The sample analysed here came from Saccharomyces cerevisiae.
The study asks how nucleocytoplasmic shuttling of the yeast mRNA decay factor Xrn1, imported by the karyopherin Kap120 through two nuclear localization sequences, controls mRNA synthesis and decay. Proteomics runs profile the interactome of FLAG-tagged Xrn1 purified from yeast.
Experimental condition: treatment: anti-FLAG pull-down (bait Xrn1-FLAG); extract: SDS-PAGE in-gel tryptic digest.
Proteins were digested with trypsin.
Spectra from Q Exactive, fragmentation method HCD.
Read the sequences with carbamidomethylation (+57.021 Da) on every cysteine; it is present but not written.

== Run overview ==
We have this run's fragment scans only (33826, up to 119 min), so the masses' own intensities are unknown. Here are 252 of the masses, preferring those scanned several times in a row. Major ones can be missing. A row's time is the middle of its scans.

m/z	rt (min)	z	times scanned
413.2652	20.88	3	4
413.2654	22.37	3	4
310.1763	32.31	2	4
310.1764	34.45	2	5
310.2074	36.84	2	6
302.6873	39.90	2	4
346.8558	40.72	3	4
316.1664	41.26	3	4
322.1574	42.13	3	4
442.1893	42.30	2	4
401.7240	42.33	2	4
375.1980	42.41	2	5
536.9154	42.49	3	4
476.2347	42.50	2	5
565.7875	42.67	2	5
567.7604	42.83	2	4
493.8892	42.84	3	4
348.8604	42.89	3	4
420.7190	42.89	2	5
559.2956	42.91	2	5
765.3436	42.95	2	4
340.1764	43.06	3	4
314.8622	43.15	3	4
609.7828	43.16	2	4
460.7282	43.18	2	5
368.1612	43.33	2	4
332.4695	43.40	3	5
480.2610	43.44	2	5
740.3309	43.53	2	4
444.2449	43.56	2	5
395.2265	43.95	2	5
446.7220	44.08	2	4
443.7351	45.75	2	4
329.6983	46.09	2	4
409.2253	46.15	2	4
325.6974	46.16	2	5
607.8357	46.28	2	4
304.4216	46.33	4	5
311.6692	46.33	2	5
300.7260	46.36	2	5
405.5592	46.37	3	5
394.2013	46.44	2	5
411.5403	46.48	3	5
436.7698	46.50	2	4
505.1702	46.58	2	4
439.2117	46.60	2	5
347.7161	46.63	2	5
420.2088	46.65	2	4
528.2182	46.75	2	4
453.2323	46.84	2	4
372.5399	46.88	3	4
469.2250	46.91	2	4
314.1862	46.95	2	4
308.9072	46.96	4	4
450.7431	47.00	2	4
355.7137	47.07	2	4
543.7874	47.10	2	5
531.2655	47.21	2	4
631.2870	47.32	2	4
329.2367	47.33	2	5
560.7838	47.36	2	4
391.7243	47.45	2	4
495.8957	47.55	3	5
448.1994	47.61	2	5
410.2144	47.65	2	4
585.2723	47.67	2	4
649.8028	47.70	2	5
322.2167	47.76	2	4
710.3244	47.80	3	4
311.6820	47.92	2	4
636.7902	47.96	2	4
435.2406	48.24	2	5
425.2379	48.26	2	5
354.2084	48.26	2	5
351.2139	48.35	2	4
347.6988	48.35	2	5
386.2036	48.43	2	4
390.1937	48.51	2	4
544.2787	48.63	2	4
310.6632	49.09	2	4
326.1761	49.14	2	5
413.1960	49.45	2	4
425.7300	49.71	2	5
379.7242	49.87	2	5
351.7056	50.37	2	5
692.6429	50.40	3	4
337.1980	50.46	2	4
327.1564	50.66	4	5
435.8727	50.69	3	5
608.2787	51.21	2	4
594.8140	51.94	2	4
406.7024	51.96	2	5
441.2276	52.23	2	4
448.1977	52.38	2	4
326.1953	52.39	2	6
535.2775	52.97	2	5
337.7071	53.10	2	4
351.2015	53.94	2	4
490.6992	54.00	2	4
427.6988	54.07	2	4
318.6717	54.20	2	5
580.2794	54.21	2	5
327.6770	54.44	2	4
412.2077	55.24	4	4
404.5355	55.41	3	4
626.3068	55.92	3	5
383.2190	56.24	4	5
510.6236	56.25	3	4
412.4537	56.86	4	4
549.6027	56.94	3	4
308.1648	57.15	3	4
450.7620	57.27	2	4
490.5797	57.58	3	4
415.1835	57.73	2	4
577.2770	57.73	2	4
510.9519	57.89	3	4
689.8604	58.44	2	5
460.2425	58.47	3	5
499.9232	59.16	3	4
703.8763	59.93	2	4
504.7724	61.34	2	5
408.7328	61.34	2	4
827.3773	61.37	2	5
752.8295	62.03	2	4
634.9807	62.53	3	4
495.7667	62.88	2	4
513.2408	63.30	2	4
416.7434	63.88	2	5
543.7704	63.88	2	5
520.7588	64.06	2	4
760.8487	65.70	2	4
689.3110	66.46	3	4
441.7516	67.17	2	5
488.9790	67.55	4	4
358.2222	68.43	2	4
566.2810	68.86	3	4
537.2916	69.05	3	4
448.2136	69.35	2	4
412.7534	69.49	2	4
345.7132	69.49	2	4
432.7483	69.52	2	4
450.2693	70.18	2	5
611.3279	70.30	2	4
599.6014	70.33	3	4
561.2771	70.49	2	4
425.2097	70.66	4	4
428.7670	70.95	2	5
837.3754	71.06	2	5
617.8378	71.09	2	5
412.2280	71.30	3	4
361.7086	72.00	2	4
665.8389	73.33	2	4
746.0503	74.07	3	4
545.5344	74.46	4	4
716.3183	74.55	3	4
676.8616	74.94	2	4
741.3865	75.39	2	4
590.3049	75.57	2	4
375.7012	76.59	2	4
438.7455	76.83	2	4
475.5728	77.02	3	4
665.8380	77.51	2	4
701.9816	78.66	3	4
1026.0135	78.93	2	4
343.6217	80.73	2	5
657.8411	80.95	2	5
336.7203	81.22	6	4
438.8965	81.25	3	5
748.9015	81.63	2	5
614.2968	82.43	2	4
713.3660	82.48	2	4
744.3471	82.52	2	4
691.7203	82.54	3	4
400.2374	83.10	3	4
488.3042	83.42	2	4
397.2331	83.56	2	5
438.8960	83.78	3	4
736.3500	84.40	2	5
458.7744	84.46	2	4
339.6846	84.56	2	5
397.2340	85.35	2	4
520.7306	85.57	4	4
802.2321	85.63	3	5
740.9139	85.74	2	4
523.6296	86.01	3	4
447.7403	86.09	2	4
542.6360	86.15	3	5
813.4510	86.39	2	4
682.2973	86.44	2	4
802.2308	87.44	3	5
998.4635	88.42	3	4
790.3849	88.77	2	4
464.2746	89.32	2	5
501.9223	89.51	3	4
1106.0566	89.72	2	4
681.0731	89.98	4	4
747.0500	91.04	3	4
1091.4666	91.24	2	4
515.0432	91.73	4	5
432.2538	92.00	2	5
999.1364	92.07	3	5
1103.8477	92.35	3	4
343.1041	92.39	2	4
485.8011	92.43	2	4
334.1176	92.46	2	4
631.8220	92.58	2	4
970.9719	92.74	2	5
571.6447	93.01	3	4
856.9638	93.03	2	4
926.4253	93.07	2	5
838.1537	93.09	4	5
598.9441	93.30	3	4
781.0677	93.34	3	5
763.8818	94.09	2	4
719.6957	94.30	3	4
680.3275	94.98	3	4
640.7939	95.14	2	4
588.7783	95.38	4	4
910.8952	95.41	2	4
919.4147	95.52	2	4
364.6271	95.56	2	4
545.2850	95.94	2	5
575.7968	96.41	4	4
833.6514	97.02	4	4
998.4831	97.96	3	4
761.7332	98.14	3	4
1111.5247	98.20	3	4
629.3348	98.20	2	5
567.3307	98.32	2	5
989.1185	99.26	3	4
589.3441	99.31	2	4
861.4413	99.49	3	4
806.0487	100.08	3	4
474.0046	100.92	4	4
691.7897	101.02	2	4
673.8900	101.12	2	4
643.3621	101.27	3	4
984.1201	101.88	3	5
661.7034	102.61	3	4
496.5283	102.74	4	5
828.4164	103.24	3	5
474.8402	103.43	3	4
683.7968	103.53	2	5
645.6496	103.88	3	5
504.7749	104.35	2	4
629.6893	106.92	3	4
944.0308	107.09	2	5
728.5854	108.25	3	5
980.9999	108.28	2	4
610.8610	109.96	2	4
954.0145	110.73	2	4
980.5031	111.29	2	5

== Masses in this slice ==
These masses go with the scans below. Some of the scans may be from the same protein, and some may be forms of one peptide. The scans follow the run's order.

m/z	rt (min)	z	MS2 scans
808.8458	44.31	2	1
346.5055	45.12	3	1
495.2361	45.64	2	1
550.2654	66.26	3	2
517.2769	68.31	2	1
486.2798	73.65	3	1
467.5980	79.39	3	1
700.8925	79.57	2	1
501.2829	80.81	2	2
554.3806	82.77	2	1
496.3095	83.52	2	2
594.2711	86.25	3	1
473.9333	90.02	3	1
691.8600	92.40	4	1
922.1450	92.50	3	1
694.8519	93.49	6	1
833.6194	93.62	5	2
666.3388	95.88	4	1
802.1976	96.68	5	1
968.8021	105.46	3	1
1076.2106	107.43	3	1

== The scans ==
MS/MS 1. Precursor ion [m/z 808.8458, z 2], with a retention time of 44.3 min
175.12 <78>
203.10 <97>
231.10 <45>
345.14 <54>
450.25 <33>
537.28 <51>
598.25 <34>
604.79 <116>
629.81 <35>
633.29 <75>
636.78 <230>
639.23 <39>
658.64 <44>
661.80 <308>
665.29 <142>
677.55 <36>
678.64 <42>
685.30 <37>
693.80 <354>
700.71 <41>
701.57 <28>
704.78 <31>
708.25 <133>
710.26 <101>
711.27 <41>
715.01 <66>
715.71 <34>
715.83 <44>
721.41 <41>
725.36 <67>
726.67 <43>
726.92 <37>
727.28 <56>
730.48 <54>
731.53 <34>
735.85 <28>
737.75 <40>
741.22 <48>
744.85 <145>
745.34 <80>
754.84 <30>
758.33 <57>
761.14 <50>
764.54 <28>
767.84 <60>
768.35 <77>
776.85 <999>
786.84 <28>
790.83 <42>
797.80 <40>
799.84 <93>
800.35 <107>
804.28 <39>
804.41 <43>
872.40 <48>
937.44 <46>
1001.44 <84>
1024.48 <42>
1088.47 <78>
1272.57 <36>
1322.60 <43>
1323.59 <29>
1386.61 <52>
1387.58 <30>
Ranking: {"TEGGPSSEM(ox)STSM(ox)KR": "99%"}
Source protein: m7GpppN-mRNA hydrolase (DCP2, P53550)
Interpreted peaks: [(175.12, "y(1)"), (203.10, "a(2)"), (231.10, "b(2)"), (345.14, "b(4)"), (450.25, "y(3)"), (537.28, "y(4)"), (598.25, "b(7)-H2O"), (604.79, "y(11)-CH4SO^2"), (633.29, "y(12)-CH4SO^2"), (636.78, "y(11)^2"), (661.80, "y(13)-CH4SO^2"), (665.29, "y(12)^2"), (693.80, "y(13)^2"), (725.36, "y(6)"), (758.33, "y(14)^2"), (776.85, "prec-CH4SO^2"), (799.84, "prec-H2O^2"), (800.35, "prec-H2O^2 M+1"), (872.40, "y(7)"), (937.44, "y(8)-CH4SO"), (1001.44, "y(8)"), (1024.48, "y(9)-CH4SO"), (1088.47, "y(9)"), (1272.57, "y(11)"), (1322.60, "y(13)-CH4SO"), (1386.61, "y(13)")]

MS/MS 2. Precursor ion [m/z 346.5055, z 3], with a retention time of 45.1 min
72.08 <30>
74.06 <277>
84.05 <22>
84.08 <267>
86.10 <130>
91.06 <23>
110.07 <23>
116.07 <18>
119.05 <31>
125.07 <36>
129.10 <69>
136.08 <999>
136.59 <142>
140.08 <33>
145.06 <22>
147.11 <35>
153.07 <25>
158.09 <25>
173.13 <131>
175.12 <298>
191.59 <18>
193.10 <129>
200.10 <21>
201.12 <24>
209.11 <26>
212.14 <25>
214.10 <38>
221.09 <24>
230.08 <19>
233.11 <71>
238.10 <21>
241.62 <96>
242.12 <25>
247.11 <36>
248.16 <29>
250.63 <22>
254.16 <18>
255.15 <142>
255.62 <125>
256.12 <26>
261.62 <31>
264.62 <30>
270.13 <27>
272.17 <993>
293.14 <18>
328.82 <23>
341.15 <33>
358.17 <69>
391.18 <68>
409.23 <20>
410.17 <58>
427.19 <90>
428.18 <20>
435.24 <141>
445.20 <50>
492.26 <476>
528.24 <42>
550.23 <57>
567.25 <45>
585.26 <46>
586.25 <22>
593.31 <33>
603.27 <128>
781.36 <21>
Ranking: {"KNDSTGYPR": "99%"}
Source protein: m7GpppN-mRNA hydrolase (DCP2, P53550)
Interpreted peaks: [(74.06, "immonium T"), (84.08, "immonium K-NH3"), (136.08, "immonium Y"), (136.59, "y(2)^2"), (158.09, "y(1)-NH3"), (175.12, "y(1)"), (193.10, "int(GY-CO)"), (214.10, "b(4)-H2O^2"), (221.09, "int(GY)"), (230.08, "int(ND)"), (254.16, "y(2)-H2O"), (255.15, "y(2)-NH3"), (264.62, "b(5)-H2O^2"), (272.17, "y(2)"), (293.14, "b(6)-H2O^2"), (341.15, "b(3)-NH3"), (358.17, "b(3)"), (427.19, "b(4)-H2O"), (428.18, "b(4)-NH3"), (435.24, "y(3)"), (445.20, "b(4)"), (492.26, "y(4)"), (528.24, "b(5)-H2O"), (585.26, "b(6)-H2O"), (586.25, "b(6)-NH3"), (593.31, "y(5)"), (603.27, "b(6)")]

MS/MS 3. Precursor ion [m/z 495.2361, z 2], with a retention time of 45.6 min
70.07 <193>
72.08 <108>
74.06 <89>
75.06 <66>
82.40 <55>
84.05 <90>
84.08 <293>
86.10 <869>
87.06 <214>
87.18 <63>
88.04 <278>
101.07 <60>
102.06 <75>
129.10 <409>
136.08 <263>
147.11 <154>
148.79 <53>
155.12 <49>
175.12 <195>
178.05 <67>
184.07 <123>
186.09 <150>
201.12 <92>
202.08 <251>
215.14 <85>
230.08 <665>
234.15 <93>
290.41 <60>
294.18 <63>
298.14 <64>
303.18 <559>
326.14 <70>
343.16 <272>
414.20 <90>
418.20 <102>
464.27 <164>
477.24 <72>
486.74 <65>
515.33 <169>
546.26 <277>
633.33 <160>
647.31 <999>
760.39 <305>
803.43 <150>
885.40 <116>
Ranking: {"NDITQDQR": "99%"}
Source protein: Essential nuclear protein 1 (ENP1, P38333)
Interpreted peaks: [(74.06, "immonium T"), (84.05, "immonium Q-NH3"), (86.10, "immonium L/I"), (87.06, "a(1)"), (88.04, "immonium D"), (101.07, "immonium Q"), (175.12, "y(1)"), (202.08, "a(2)"), (215.14, "int(IT)"), (230.08, "b(2)"), (303.18, "y(2)"), (326.14, "b(3)-NH3"), (343.16, "b(3)"), (418.20, "y(3)"), (546.26, "y(4)"), (647.31, "y(5)"), (760.39, "y(6)")]

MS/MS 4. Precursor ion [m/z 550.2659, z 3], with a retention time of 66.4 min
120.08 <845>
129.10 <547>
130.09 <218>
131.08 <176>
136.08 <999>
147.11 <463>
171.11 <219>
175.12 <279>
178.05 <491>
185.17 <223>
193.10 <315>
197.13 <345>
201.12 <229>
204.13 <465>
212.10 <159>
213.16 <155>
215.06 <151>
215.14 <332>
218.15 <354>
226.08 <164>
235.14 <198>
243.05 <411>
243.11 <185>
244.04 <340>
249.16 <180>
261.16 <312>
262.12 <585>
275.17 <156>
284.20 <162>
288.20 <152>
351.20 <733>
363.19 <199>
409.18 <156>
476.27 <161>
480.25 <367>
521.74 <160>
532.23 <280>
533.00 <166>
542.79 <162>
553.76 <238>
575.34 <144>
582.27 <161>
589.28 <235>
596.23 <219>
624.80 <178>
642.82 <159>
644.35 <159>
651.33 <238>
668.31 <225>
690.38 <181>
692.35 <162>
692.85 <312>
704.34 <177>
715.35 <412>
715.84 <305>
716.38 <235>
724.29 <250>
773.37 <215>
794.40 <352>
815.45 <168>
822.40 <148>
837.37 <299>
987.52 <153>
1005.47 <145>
Ranking: {"ELASAATENYDHSIK": "99%"}
Source protein: Inner nuclear membrane protein HEH2 (HEH2, Q03281)
Interpreted peaks: [(129.10, "y(1)-H2O"), (130.09, "y(1)-NH3"), (136.08, "immonium Y"), (147.11, "y(1)"), (215.14, "a(2)"), (553.76, "y(9)^2"), (589.28, "y(10)^2"), (624.80, "y(11)^2"), (668.31, "y(12)^2"), (773.37, "b(8)"), (1005.47, "y(8)")]

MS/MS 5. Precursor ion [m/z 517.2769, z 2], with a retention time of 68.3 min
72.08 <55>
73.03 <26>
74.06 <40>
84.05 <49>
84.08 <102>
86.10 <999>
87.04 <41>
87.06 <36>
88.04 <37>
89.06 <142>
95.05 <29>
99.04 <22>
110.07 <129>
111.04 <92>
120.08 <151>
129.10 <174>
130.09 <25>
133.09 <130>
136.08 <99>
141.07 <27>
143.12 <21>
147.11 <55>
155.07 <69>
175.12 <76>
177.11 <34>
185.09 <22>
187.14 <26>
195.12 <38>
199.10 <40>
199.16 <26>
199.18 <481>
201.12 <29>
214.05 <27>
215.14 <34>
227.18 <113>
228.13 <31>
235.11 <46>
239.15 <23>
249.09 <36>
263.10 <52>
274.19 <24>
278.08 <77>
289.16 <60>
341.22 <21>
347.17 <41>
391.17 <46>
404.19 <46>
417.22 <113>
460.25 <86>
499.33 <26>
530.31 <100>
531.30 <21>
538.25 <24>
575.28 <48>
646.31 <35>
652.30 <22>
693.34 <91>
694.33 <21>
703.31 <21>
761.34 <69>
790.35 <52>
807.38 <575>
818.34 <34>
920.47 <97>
Ranking: {"LLNM(diox)LQNR": "90%"}
Source protein: m7GpppN-mRNA hydrolase (DCP2, P53550)
Interpreted peaks: [(84.05, "immonium Q-NH3"), (86.10, "immonium L/I"), (87.06, "immonium N"), (175.12, "y(1)"), (199.18, "a(2)"), (227.18, "b(2)"), (228.13, "int(LN)"), (278.08, "int(NM(diox))"), (289.16, "y(2)"), (341.22, "b(3)"), (347.17, "y(5)^2"), (391.17, "int(LNM(diox))"), (404.19, "y(6)^2"), (417.22, "y(3)"), (530.31, "y(4)"), (693.34, "y(5)"), (790.35, "y(6)-NH3"), (807.38, "y(6)"), (920.47, "y(7)")]

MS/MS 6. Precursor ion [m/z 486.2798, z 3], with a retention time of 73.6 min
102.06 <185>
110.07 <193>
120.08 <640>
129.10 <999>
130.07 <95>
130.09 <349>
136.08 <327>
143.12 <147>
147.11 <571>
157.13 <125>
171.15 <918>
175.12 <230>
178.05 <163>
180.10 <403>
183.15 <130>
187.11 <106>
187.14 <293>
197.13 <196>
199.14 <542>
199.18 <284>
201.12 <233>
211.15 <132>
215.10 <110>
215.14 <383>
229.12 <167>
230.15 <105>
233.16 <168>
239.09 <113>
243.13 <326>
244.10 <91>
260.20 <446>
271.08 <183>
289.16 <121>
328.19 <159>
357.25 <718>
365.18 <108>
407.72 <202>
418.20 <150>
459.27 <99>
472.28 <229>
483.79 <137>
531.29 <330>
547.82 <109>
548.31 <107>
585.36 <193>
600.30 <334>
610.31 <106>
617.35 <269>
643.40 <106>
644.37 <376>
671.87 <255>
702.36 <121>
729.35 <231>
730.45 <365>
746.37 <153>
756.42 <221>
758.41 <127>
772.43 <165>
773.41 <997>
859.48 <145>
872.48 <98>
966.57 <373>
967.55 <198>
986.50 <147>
Ranking: {"IM(ox)TKPGQVIDPLK at M+1": "99%"}
Source protein: U3 small nucleolar RNA-associated protein 14 (UTP14, Q04500)
Interpreted peaks: [(129.10, "y(1)-H2O"), (130.09, "y(1)-NH3"), (147.11, "y(1)"), (197.13, "b(2)-CH4SO"), (260.20, "y(2)"), (357.25, "y(3)"), (472.28, "y(4)"), (483.79, "y(9)^2"), (585.36, "y(5)"), (671.87, "y(12)^2"), (966.57, "y(9)")]

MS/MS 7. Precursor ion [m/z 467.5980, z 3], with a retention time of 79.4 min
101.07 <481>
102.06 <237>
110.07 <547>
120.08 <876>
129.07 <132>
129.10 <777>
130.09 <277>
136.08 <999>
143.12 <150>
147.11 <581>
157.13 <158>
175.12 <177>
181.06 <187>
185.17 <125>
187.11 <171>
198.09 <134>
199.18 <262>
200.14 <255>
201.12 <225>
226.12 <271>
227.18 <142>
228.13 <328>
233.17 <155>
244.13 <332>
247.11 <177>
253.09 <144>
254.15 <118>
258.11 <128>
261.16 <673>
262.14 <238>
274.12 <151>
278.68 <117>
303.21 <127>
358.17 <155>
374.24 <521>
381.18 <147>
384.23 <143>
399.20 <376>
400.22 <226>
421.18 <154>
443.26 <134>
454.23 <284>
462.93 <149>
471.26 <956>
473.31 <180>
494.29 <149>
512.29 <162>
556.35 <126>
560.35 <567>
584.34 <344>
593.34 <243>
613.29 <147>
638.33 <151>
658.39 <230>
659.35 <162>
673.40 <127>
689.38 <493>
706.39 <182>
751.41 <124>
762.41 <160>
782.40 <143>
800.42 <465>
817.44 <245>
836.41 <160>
Ranking: {"DKNILQESVLNK": "99%"}
Source protein: Probable metalloprotease ARX1 (ARX1, Q03862)
Interpreted peaks: [(101.07, "immonium Q"), (102.06, "immonium E"), (129.10, "y(1)-H2O"), (130.09, "y(1)-NH3"), (147.11, "y(1)"), (226.12, "b(2)-H2O"), (244.13, "b(2)"), (261.16, "y(2)"), (358.17, "b(3)"), (374.24, "y(3)"), (400.22, "y(7)-H2O^2"), (443.26, "a(4)"), (454.23, "b(4)-NH3"), (471.26, "b(4)"), (473.31, "y(4)"), (556.35, "a(5)"), (560.35, "y(5)"), (584.34, "b(5)"), (689.38, "y(6)"), (800.42, "y(7)-NH3"), (817.44, "y(7)")]

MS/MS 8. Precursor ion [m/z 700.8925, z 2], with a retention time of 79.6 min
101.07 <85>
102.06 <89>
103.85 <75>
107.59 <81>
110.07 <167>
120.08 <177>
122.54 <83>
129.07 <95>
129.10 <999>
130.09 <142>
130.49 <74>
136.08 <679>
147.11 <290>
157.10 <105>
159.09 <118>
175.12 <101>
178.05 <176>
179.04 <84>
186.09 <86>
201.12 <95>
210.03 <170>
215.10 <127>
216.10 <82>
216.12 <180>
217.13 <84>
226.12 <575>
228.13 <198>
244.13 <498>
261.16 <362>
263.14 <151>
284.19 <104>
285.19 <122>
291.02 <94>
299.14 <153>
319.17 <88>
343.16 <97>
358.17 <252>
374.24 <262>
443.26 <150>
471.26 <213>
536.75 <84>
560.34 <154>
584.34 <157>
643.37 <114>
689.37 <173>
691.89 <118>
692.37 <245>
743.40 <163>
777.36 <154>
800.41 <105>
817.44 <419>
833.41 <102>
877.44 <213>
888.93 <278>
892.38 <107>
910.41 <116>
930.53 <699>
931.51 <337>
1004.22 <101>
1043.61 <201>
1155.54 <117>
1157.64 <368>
Same neutral mass as scan 7, in a different charge state and at about the same time. The peaks in common include that scan's b(4), b(5), y(1), y(2), y(3), y(5), y(6) and y(7).
Ranking: {"DKNILQESVLNK": "99%"}
Source protein: Probable metalloprotease ARX1 (ARX1, Q03862)
Interpreted peaks: [(101.07, "immonium Q"), (102.06, "immonium E"), (129.10, "y(1)-H2O"), (130.09, "y(1)-NH3"), (147.11, "y(1)"), (226.12, "b(2)-H2O"), (228.13, "int(NI)"), (244.13, "b(2)"), (261.16, "y(2)"), (358.17, "b(3)"), (374.24, "y(3)"), (443.26, "a(4)"), (471.26, "b(4)"), (560.34, "y(5)"), (584.34, "b(5)"), (643.37, "y(11)^2"), (689.37, "y(6)"), (691.89, "prec-H2O^2"), (692.37, "prec-NH3^2"), (800.41, "y(7)-NH3"), (817.44, "y(7)"), (930.53, "y(8)"), (1043.61, "y(9)"), (1157.64, "y(10)")]

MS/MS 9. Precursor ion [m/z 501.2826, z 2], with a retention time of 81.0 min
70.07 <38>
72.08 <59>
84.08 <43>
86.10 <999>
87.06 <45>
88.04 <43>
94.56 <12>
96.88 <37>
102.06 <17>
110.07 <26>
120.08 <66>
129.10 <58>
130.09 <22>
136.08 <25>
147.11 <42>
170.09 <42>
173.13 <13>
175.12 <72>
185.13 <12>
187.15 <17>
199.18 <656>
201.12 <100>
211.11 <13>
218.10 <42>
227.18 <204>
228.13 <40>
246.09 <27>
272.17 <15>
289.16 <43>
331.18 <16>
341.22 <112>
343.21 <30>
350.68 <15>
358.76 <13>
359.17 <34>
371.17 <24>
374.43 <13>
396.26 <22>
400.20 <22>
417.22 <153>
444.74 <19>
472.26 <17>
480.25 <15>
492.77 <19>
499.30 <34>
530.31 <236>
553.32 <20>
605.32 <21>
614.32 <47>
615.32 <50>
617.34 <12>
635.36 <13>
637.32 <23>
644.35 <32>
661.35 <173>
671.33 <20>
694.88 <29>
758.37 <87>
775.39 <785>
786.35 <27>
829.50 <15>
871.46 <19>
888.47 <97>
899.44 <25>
Compared with scan 5, the neutral mass is about 31.99 Da lighter. Recurring here: that scan's b(2), b(3), y(1), y(2), y(3) and y(4). Moved by the same mass, divided by the ion's charge: scan 5's y(5) to 661.35, y(5)^2 to 331.18, y(6) to 775.39, y(7) to 888.47.
Ranking: {"LLNMLQNR": "99%"}
Source protein: m7GpppN-mRNA hydrolase (DCP2, P53550)
Interpreted peaks: [(86.10, "immonium L/I"), (87.06, "immonium N"), (175.12, "y(1)"), (199.18, "a(2)"), (218.10, "int(NM-CO)"), (227.18, "b(2)"), (228.13, "int(LN)"), (246.09, "int(NM)"), (289.16, "y(2)"), (331.18, "y(5)^2"), (341.22, "b(3)"), (359.17, "int(LNM)"), (400.20, "y(3)-NH3"), (417.22, "y(3)"), (444.74, "y(7)^2"), (472.26, "b(4)"), (492.77, "prec-NH3^2"), (530.31, "y(4)"), (661.35, "y(5)"), (758.37, "y(6)-NH3"), (775.39, "y(6)"), (888.47, "y(7)")]

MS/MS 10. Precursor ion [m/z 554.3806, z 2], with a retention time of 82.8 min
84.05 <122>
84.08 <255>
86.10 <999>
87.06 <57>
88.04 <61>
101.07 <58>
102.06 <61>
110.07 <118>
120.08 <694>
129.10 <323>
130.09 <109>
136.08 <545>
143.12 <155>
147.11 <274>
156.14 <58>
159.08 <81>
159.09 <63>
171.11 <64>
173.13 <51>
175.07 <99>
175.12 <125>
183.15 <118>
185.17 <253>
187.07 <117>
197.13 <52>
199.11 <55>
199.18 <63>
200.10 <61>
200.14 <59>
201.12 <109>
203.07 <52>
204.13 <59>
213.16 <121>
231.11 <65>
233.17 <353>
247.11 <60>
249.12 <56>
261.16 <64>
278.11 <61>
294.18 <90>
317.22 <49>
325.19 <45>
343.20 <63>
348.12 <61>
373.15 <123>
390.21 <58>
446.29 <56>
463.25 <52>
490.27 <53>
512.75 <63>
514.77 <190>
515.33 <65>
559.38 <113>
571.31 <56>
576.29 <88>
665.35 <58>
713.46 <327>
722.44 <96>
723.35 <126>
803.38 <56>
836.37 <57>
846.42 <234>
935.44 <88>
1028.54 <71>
Ranking: no confident match

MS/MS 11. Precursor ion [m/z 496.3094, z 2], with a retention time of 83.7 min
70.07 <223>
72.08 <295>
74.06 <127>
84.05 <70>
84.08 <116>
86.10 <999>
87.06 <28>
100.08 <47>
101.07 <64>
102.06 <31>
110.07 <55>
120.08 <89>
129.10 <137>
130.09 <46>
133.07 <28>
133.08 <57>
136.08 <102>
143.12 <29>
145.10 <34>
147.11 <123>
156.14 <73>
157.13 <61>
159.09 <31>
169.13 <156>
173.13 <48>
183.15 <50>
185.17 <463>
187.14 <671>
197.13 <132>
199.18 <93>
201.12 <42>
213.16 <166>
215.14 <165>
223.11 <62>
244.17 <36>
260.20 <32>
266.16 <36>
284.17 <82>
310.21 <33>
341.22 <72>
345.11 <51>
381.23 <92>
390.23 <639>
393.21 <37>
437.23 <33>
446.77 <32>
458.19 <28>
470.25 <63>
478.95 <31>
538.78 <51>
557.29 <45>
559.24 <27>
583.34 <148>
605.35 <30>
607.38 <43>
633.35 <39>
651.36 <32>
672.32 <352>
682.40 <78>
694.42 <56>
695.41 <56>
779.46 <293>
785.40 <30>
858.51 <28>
Ranking: {"VLPVIWHK": "99%"}
Source protein: Essential nuclear protein 1 (ENP1, P38333)
Interpreted peaks: [(70.07, "immonium P"), (72.08, "immonium V"), (84.08, "immonium K-NH3"), (86.10, "immonium L/I"), (110.07, "immonium H"), (129.10, "y(1)-H2O"), (130.09, "y(1)-NH3"), (147.11, "y(1)"), (159.09, "immonium W"), (169.13, "int(PV-CO)"), (185.17, "a(2)"), (197.13, "int(PV)"), (213.16, "b(2)"), (266.16, "y(2)-H2O"), (284.17, "y(2)"), (310.21, "b(3)"), (390.23, "y(6)^2"), (437.23, "int(IWH)"), (446.77, "y(7)^2"), (470.25, "y(3)"), (583.34, "y(4)"), (633.35, "int(PVIWH)"), (682.40, "y(5)"), (779.46, "y(6)")]

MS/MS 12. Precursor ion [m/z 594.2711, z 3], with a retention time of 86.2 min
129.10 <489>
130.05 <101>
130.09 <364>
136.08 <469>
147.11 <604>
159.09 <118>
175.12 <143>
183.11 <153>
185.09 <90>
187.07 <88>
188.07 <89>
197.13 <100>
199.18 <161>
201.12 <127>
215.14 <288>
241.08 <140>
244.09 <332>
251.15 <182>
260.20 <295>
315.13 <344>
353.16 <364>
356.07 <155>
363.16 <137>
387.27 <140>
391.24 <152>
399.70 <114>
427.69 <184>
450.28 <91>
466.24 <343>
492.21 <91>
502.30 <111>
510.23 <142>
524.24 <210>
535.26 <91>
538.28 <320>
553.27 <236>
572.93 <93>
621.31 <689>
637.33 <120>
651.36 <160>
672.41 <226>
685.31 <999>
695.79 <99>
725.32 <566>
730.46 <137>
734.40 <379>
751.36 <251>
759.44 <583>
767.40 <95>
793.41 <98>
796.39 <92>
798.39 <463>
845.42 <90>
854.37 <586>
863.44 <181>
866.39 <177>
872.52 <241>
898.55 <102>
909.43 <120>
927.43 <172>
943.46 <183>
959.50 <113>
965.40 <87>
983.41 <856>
Ranking: {"SQHLSGDEEIM(ox)M(ox)MLK": "95%", "SQHLSGDEEIM(ox)MM(ox)LK": "5%"}
These differ only in where the modification sits.
Source protein: m7GpppN-mRNA hydrolase (DCP2, P53550)
Interpreted peaks (first sequence): [(129.10, "y(1)-H2O"), (130.09, "y(1)-NH3"), (147.11, "y(1)"), (183.11, "int(LS-H2O)"), (201.12, "int(LS)"), (251.15, "int(HL)"), (260.20, "y(2)"), (353.16, "b(3)"), (363.16, "b(7)^2"), (391.24, "y(3)"), (399.70, "y(6)^2"), (427.69, "b(8)^2"), (466.24, "b(4)"), (492.21, "b(9)^2"), (535.26, "b(5)-H2O"), (538.28, "y(4)"), (553.27, "b(5)"), (572.93, "prec-CH4SO^3"), (621.31, "y(5)-CH4SO"), (685.31, "y(5)"), (695.79, "b(12)^2"), (725.32, "b(7)"), (734.40, "y(6)-CH4SO"), (798.39, "y(6)"), (854.37, "b(8)"), (863.44, "y(7)-CH4SO"), (909.43, "y(7)-H2O"), (927.43, "y(7)"), (965.40, "b(9)-H2O"), (983.41, "b(9)")]

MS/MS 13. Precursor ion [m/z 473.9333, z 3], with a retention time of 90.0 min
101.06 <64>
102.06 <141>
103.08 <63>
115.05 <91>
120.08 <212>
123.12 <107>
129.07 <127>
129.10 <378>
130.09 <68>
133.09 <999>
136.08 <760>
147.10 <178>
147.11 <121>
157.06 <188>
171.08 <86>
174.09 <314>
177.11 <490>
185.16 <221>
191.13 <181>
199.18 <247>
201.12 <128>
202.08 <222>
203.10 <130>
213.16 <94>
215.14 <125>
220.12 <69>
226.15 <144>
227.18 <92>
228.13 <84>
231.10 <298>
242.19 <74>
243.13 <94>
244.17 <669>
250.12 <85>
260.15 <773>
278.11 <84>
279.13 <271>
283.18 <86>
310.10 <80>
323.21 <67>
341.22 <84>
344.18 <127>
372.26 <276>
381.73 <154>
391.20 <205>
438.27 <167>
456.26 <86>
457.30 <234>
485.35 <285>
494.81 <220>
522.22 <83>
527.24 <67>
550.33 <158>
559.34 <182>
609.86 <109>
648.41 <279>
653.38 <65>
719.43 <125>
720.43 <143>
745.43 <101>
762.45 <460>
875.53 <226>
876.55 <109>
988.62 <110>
Ranking: {"NSTELLNYLKPK": "99%"}
Source protein: m7GpppN-mRNA hydrolase (DCP2, P53550)
Interpreted peaks: [(102.06, "immonium E"), (129.10, "y(1)-H2O"), (130.09, "y(1)-NH3"), (136.08, "immonium Y"), (147.11, "y(1)"), (174.09, "a(2)"), (202.08, "b(2)"), (226.15, "y(2)-H2O"), (244.17, "y(2)"), (341.22, "int(LLN)"), (344.18, "int(TEL)"), (372.26, "y(3)"), (381.73, "y(6)^2"), (391.20, "int(LNY)"), (438.27, "y(7)^2"), (485.35, "y(4)"), (494.81, "y(8)^2"), (527.24, "b(5)-H2O"), (550.33, "y(9)-H2O^2"), (559.34, "y(9)^2"), (609.86, "y(10)^2"), (648.41, "y(5)"), (653.38, "y(11)^2"), (745.43, "y(6)-NH3"), (762.45, "y(6)"), (875.53, "y(7)"), (988.62, "y(8)")]

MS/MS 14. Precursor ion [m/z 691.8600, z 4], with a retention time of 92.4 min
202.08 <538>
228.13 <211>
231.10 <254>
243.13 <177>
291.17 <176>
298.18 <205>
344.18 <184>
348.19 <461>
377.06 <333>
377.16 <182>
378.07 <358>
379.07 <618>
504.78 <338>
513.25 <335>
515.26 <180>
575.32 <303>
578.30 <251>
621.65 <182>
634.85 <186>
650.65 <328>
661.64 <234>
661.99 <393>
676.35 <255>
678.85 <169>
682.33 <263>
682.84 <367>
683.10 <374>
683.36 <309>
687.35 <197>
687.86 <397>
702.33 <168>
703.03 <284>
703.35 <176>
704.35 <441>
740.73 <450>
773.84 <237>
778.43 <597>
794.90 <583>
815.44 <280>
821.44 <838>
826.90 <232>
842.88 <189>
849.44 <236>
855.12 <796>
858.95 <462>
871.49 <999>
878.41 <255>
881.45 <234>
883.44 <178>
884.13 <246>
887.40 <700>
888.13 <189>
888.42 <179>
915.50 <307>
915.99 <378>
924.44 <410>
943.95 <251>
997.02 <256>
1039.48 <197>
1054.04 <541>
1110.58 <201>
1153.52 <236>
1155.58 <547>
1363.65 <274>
Relative to scan 13, the neutral mass is about 1344.63 Da heavier. The peaks in common include that scan's b(2). Shifted by that mass, divided by the ion's charge: that scan's y(6)^2 to 1054.04 (y(18)^2 here), y(7)^2 to 1110.58 (y(19)^2 here).
Ranking: {"NSTELLNYLKPKPLNDGYENISNK": "99%"}
Source protein: m7GpppN-mRNA hydrolase (DCP2, P53550)
Interpreted peaks: [(202.08, "b(2)"), (228.13, "int(LN)"), (231.10, "int(TE)"), (243.13, "int(EL)"), (344.18, "int(TEL)"), (348.19, "y(3)"), (575.32, "y(5)"), (682.33, "y(12)^2"), (682.84, "y(12)^2 M+1"), (687.35, "prec-H2O^4"), (703.03, "y(18)^3"), (704.35, "y(6)"), (740.73, "y(19)^3"), (778.43, "y(20)^3"), (794.90, "y(14)^2"), (821.44, "y(21)^3"), (855.12, "y(22)^3"), (858.95, "y(15)^2"), (884.13, "y(23)^3"), (915.50, "y(16)^2"), (924.44, "y(8)"), (997.02, "y(17)^2"), (1039.48, "y(9)"), (1054.04, "y(18)^2"), (1110.58, "y(19)^2"), (1153.52, "y(10)"), (1363.65, "y(12)")]

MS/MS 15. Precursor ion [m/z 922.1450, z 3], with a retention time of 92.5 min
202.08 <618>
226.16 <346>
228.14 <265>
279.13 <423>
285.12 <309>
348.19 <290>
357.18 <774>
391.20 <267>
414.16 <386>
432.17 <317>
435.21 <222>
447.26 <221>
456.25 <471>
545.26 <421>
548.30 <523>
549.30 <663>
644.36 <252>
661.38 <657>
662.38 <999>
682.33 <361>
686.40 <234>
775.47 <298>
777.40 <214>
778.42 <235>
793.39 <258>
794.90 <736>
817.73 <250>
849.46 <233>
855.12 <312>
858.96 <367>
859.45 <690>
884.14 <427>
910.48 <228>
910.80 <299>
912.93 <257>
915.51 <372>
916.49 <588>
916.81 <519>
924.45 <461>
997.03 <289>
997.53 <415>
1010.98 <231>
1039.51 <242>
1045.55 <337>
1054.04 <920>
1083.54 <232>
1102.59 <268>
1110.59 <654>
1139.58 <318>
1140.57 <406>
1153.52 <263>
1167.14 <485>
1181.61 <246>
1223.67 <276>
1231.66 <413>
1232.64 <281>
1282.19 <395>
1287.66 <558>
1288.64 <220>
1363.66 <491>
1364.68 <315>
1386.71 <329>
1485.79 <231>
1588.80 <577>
Same neutral mass as scan 14, at another charge and at about the same time. The peaks in common include scan 14's y(12)^2, y(14)^2, y(15)^2, y(16)^2, y(17)^2, y(18)^2, y(19)^2 and y(23)^3.
Ranking: {"NSTELLNYLKPKPLNDGYENISNK": "99%"}
Source protein: m7GpppN-mRNA hydrolase (DCP2, P53550)
Interpreted peaks: [(202.08, "b(2)"), (285.12, "b(3)-H2O"), (348.19, "y(3)"), (357.18, "int(ENI)"), (391.20, "int(LNY)"), (414.16, "b(4)-H2O"), (432.17, "b(4)"), (545.26, "b(5)"), (682.33, "y(12)^2"), (794.90, "y(14)^2"), (858.96, "y(15)^2"), (884.14, "y(23)^3"), (915.51, "y(16)^2"), (924.45, "y(8)"), (997.03, "y(17)^2"), (997.53, "y(17)^2 M+1"), (1045.55, "y(18)-NH3^2"), (1054.04, "y(18)^2"), (1110.59, "y(19)^2"), (1153.52, "y(10)"), (1167.14, "y(20)^2"), (1231.66, "y(21)^2"), (1282.19, "y(22)^2"), (1363.66, "y(12)"), (1588.80, "y(14)")]

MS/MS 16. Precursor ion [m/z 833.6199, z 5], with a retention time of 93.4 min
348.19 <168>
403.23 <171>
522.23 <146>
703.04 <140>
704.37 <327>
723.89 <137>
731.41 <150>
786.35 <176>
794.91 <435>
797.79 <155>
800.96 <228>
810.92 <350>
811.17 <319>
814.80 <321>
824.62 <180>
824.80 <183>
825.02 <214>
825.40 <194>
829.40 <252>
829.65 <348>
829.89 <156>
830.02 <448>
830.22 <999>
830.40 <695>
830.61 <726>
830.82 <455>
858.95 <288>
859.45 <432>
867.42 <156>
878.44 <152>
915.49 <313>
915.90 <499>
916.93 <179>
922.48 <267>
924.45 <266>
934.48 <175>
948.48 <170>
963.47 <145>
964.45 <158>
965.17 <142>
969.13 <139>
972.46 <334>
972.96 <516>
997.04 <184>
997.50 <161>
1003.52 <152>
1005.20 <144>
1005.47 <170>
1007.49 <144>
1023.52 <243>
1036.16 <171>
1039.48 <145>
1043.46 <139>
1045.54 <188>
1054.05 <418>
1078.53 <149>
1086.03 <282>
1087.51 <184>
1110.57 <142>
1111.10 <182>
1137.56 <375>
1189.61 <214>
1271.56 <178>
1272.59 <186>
Ranking: {"RNDATNNQELDKNSTELLNYLKPKPLNDGYENISNK at M+1": "90%"}
Source protein: m7GpppN-mRNA hydrolase (DCP2, P53550)
Interpreted peaks: [(348.19, "y(3)"), (522.23, "b(9)^2"), (703.04, "y(18)^3"), (704.37, "y(6)"), (786.35, "b(7)"), (794.91, "y(14)^2"), (830.02, "prec-NH3^5"), (830.22, "prec-NH3^5 M+1"), (858.95, "y(15)^2"), (859.45, "y(15)^2 M+1"), (867.42, "y(7)"), (915.49, "y(16)^2"), (915.90, "b(16)^2"), (924.45, "y(8)"), (963.47, "b(17)-H2O^2"), (972.46, "b(17)^2"), (972.96, "b(17)^2 M+1"), (997.04, "y(17)^2"), (1039.48, "y(9)"), (1043.46, "b(9)"), (1045.54, "y(18)-NH3^2"), (1054.05, "y(18)^2"), (1086.03, "b(19)^2"), (1271.56, "b(11)")]

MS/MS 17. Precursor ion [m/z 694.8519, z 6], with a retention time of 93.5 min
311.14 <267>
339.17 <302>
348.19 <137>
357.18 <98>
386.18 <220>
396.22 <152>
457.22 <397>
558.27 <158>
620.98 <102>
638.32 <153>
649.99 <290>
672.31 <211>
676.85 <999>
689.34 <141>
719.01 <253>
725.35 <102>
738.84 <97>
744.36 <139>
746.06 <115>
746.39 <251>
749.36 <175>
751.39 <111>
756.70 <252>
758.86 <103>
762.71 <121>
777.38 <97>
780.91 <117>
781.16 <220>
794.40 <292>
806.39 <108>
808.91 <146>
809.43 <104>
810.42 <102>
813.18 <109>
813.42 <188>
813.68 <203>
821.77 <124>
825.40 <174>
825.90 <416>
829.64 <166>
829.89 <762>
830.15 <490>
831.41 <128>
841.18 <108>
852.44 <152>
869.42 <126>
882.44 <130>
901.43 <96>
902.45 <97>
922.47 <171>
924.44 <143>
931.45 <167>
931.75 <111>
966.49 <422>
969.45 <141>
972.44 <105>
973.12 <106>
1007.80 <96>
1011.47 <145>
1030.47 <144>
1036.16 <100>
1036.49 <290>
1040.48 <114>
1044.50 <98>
Ranking: {"RNDATNNQELDKNSTELLNYLKPKPLNDGYENISNK at M+1": "30%"}
Source protein: m7GpppN-mRNA hydrolase (DCP2, P53550), if the peptide is right
Interpreted peaks: [(348.19, "y(3)"), (386.18, "b(3)"), (457.22, "b(4)"), (558.27, "b(5)"), (672.31, "b(6)"), (746.39, "y(13)^2"), (924.44, "y(8)"), (966.49, "b(25)^3"), (972.44, "b(17)^2")]

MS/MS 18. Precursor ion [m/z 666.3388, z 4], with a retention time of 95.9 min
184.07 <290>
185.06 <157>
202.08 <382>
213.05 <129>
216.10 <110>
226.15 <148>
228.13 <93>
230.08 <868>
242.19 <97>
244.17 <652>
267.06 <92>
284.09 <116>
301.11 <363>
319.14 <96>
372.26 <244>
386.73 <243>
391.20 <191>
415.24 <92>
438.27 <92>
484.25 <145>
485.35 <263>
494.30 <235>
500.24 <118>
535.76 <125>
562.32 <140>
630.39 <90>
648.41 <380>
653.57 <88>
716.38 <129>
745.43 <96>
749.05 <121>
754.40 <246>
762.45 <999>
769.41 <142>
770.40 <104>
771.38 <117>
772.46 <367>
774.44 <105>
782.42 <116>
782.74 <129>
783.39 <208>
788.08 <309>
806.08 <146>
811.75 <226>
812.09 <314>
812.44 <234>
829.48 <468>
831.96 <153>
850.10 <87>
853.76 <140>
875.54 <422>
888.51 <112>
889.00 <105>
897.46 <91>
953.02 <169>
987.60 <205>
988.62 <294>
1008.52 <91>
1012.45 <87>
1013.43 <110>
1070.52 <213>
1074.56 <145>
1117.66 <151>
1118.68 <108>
Against scan 13, the neutral mass is about 1242.55 Da heavier. Shared peaks include scan 13's y(2), y(3), y(4), y(5), y(6), y(7), y(7)^2 and y(8).
Ranking: {"NDATNNQELDKNSTELLNYLKPK": "99%"}
Source protein: m7GpppN-mRNA hydrolase (DCP2, P53550)
Interpreted peaks: [(202.08, "a(2)"), (213.05, "b(2)-NH3"), (216.10, "int(TN)"), (226.15, "y(2)-H2O"), (228.13, "int(LN)"), (230.08, "b(2)"), (242.19, "int(LK)"), (244.17, "y(2)"), (284.09, "b(3)-NH3"), (301.11, "b(3)"), (372.26, "y(3)"), (391.20, "int(LNY)"), (438.27, "y(7)^2"), (485.35, "y(4)"), (648.41, "y(5)"), (716.38, "y(18)^3"), (745.43, "y(6)-NH3"), (754.40, "y(19)^3"), (762.45, "y(6)"), (774.44, "y(13)^2"), (788.08, "y(20)^3"), (831.96, "y(14)^2"), (850.10, "y(22)^3"), (875.54, "y(7)"), (953.02, "y(16)^2"), (988.62, "y(8)"), (1117.66, "y(9)")]

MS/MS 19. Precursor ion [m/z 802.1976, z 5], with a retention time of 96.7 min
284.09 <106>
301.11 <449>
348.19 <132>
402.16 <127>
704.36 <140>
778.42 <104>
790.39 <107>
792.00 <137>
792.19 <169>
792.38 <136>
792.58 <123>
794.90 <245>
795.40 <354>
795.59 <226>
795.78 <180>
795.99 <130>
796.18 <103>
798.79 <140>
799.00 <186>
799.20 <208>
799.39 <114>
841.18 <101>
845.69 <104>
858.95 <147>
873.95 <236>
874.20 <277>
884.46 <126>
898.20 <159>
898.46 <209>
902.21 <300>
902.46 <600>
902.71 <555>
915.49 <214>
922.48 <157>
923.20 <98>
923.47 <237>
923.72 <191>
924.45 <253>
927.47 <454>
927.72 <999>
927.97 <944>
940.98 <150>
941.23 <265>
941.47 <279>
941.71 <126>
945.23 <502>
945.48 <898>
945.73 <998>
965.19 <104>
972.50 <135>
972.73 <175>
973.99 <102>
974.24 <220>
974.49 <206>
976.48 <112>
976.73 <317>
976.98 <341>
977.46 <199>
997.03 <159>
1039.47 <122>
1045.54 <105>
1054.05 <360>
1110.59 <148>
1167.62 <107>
Compared with scan 15, this peptide measures about 1242.54 Da heavier. Shared peaks include that scan's y(3), y(8), y(14)^2, y(15)^2, y(16)^2, y(17)^2, y(18)^2 and y(19)^2.
Ranking: {"NDATNNQELDKNSTELLNYLKPKPLNDGYENISNK": "90%"}
Source protein: m7GpppN-mRNA hydrolase (DCP2, P53550)
Interpreted peaks: [(284.09, "b(3)-NH3"), (301.11, "b(3)"), (348.19, "y(3)"), (402.16, "b(4)"), (704.36, "y(6)"), (778.42, "y(20)^3"), (794.90, "y(14)^2"), (795.40, "y(14)^2 M+1"), (798.79, "prec-NH3^5"), (799.00, "prec-NH3^5 M+1"), (799.20, "prec-NH3^5 M+2"), (799.39, "prec-NH3^5 M+3"), (858.95, "y(15)^2"), (915.49, "y(16)^2"), (924.45, "y(8)"), (997.03, "y(17)^2"), (1039.47, "y(9)"), (1045.54, "y(18)-NH3^2"), (1054.05, "y(18)^2"), (1110.59, "y(19)^2")]

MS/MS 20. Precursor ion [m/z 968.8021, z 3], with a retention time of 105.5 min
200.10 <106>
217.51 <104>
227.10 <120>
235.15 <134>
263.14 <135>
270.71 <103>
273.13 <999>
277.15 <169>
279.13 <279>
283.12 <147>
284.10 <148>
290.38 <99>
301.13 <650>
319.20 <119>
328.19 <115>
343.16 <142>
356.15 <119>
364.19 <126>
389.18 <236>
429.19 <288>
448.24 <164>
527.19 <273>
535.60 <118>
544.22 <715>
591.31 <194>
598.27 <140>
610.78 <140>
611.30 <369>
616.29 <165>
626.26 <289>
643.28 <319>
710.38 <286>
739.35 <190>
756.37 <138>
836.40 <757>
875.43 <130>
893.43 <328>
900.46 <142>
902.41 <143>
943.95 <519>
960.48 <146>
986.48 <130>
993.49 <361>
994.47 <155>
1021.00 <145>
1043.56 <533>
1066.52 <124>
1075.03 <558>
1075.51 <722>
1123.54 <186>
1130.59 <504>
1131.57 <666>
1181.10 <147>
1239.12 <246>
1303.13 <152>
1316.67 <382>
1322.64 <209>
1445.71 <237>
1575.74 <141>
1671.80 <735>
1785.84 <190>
Ranking: {"NWQDVIYVTNPEEWSPHVVYEATK": "99%"}
Source protein: Essential nuclear protein 1 (ENP1, P38333)
Interpreted peaks: [(227.10, "int(PE)"), (235.15, "int(YV-CO)"), (263.14, "int(YV)"), (273.13, "a(2)"), (277.15, "int(IY)"), (283.12, "b(2)-H2O"), (284.10, "b(2)-NH3"), (301.13, "b(2)"), (319.20, "y(3)"), (328.19, "int(DVI)"), (343.16, "int(QDV)"), (356.15, "int(PEE)"), (364.19, "int(YVT)"), (429.19, "b(3)"), (448.24, "y(4)"), (527.19, "b(4)-NH3"), (544.22, "b(4)"), (611.30, "y(5)"), (626.26, "b(5)-NH3"), (643.28, "b(5)"), (710.38, "y(6)"), (739.35, "b(6)-NH3"), (756.37, "b(6)"), (836.40, "y(14)^2"), (893.43, "y(15)^2"), (902.41, "b(7)-NH3"), (943.95, "y(16)^2"), (993.49, "y(17)^2"), (1043.56, "y(9)"), (1066.52, "y(18)-NH3^2"), (1075.03, "y(18)^2"), (1130.59, "y(10)"), (1131.57, "y(19)^2"), (1181.10, "y(20)^2"), (1316.67, "y(11)"), (1445.71, "y(12)"), (1671.80, "y(14)"), (1785.84, "y(15)")]

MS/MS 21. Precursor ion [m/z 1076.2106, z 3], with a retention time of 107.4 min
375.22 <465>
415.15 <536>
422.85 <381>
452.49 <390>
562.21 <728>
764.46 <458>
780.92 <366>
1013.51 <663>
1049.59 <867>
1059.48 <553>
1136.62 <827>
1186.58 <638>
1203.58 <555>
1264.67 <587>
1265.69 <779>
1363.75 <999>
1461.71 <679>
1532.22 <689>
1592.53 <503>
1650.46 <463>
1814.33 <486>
Ranking: {"GQSTPFTNVSAIPSDDFVVQSGEVYLIDLK": "60%"}
Source protein: Probable metalloprotease ARX1 (ARX1, Q03862), if the peptide is right
Interpreted peaks: [(375.22, "y(3)"), (415.15, "int(PSDD)"), (562.21, "int(PSDDF)"), (1049.59, "y(9)"), (1136.62, "y(10)"), (1186.58, "b(12)-NH3"), (1264.67, "y(11)"), (1363.75, "y(12)")]

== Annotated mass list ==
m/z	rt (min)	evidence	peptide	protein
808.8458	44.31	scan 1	TEGGPSSEM(ox)STSM(ox)KR	DCP2
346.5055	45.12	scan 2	KNDSTGYPR	DCP2
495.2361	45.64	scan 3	NDITQDQR	ENP1
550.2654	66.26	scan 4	ELASAATENYDHSIK	HEH2
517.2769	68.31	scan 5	LLNM(diox)LQNR	DCP2
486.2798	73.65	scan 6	IM(ox)TKPGQVIDPLK at M+1	UTP14
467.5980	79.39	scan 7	DKNILQESVLNK	ARX1
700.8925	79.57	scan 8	DKNILQESVLNK	ARX1
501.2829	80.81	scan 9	LLNMLQNR	DCP2
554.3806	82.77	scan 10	unknown	-
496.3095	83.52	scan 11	VLPVIWHK	ENP1
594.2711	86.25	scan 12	SQHLSGDEEIM(ox)M(ox)MLK (site uncertain)	DCP2
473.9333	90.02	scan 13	NSTELLNYLKPK	DCP2
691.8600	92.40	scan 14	NSTELLNYLKPKPLNDGYENISNK	DCP2
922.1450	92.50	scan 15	NSTELLNYLKPKPLNDGYENISNK	DCP2
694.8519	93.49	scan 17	RNDATNNQELDKNSTELLNYLKPKPLNDGYENISNK at M+1 (only a guess)	DCP2, if the peptide is right
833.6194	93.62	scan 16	RNDATNNQELDKNSTELLNYLKPKPLNDGYENISNK at M+1	DCP2
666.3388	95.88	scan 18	NDATNNQELDKNSTELLNYLKPK	DCP2
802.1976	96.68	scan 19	NDATNNQELDKNSTELLNYLKPKPLNDGYENISNK	DCP2
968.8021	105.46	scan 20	NWQDVIYVTNPEEWSPHVVYEATK	ENP1
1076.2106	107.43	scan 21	GQSTPFTNVSAIPSDDFVVQSGEVYLIDLK (uncertain)	ARX1, if the peptide is right

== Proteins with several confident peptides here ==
- Scans 1, 2, 5, 9, 12, 13, 14, 15, 16, 18 and 19: 9 peptides of m7GpppN-mRNA hydrolase (DCP2, P53550). These scans cover residues 754-768, 833-891 and 934-941 of its 970 residues. Scan 17 may belong here too.
- Scans 3, 11 and 20: 3 peptides of Essential nuclear protein 1 (ENP1, P38333). These scans cover residues 241-264, 412-419 and 430-437 of its 483 residues.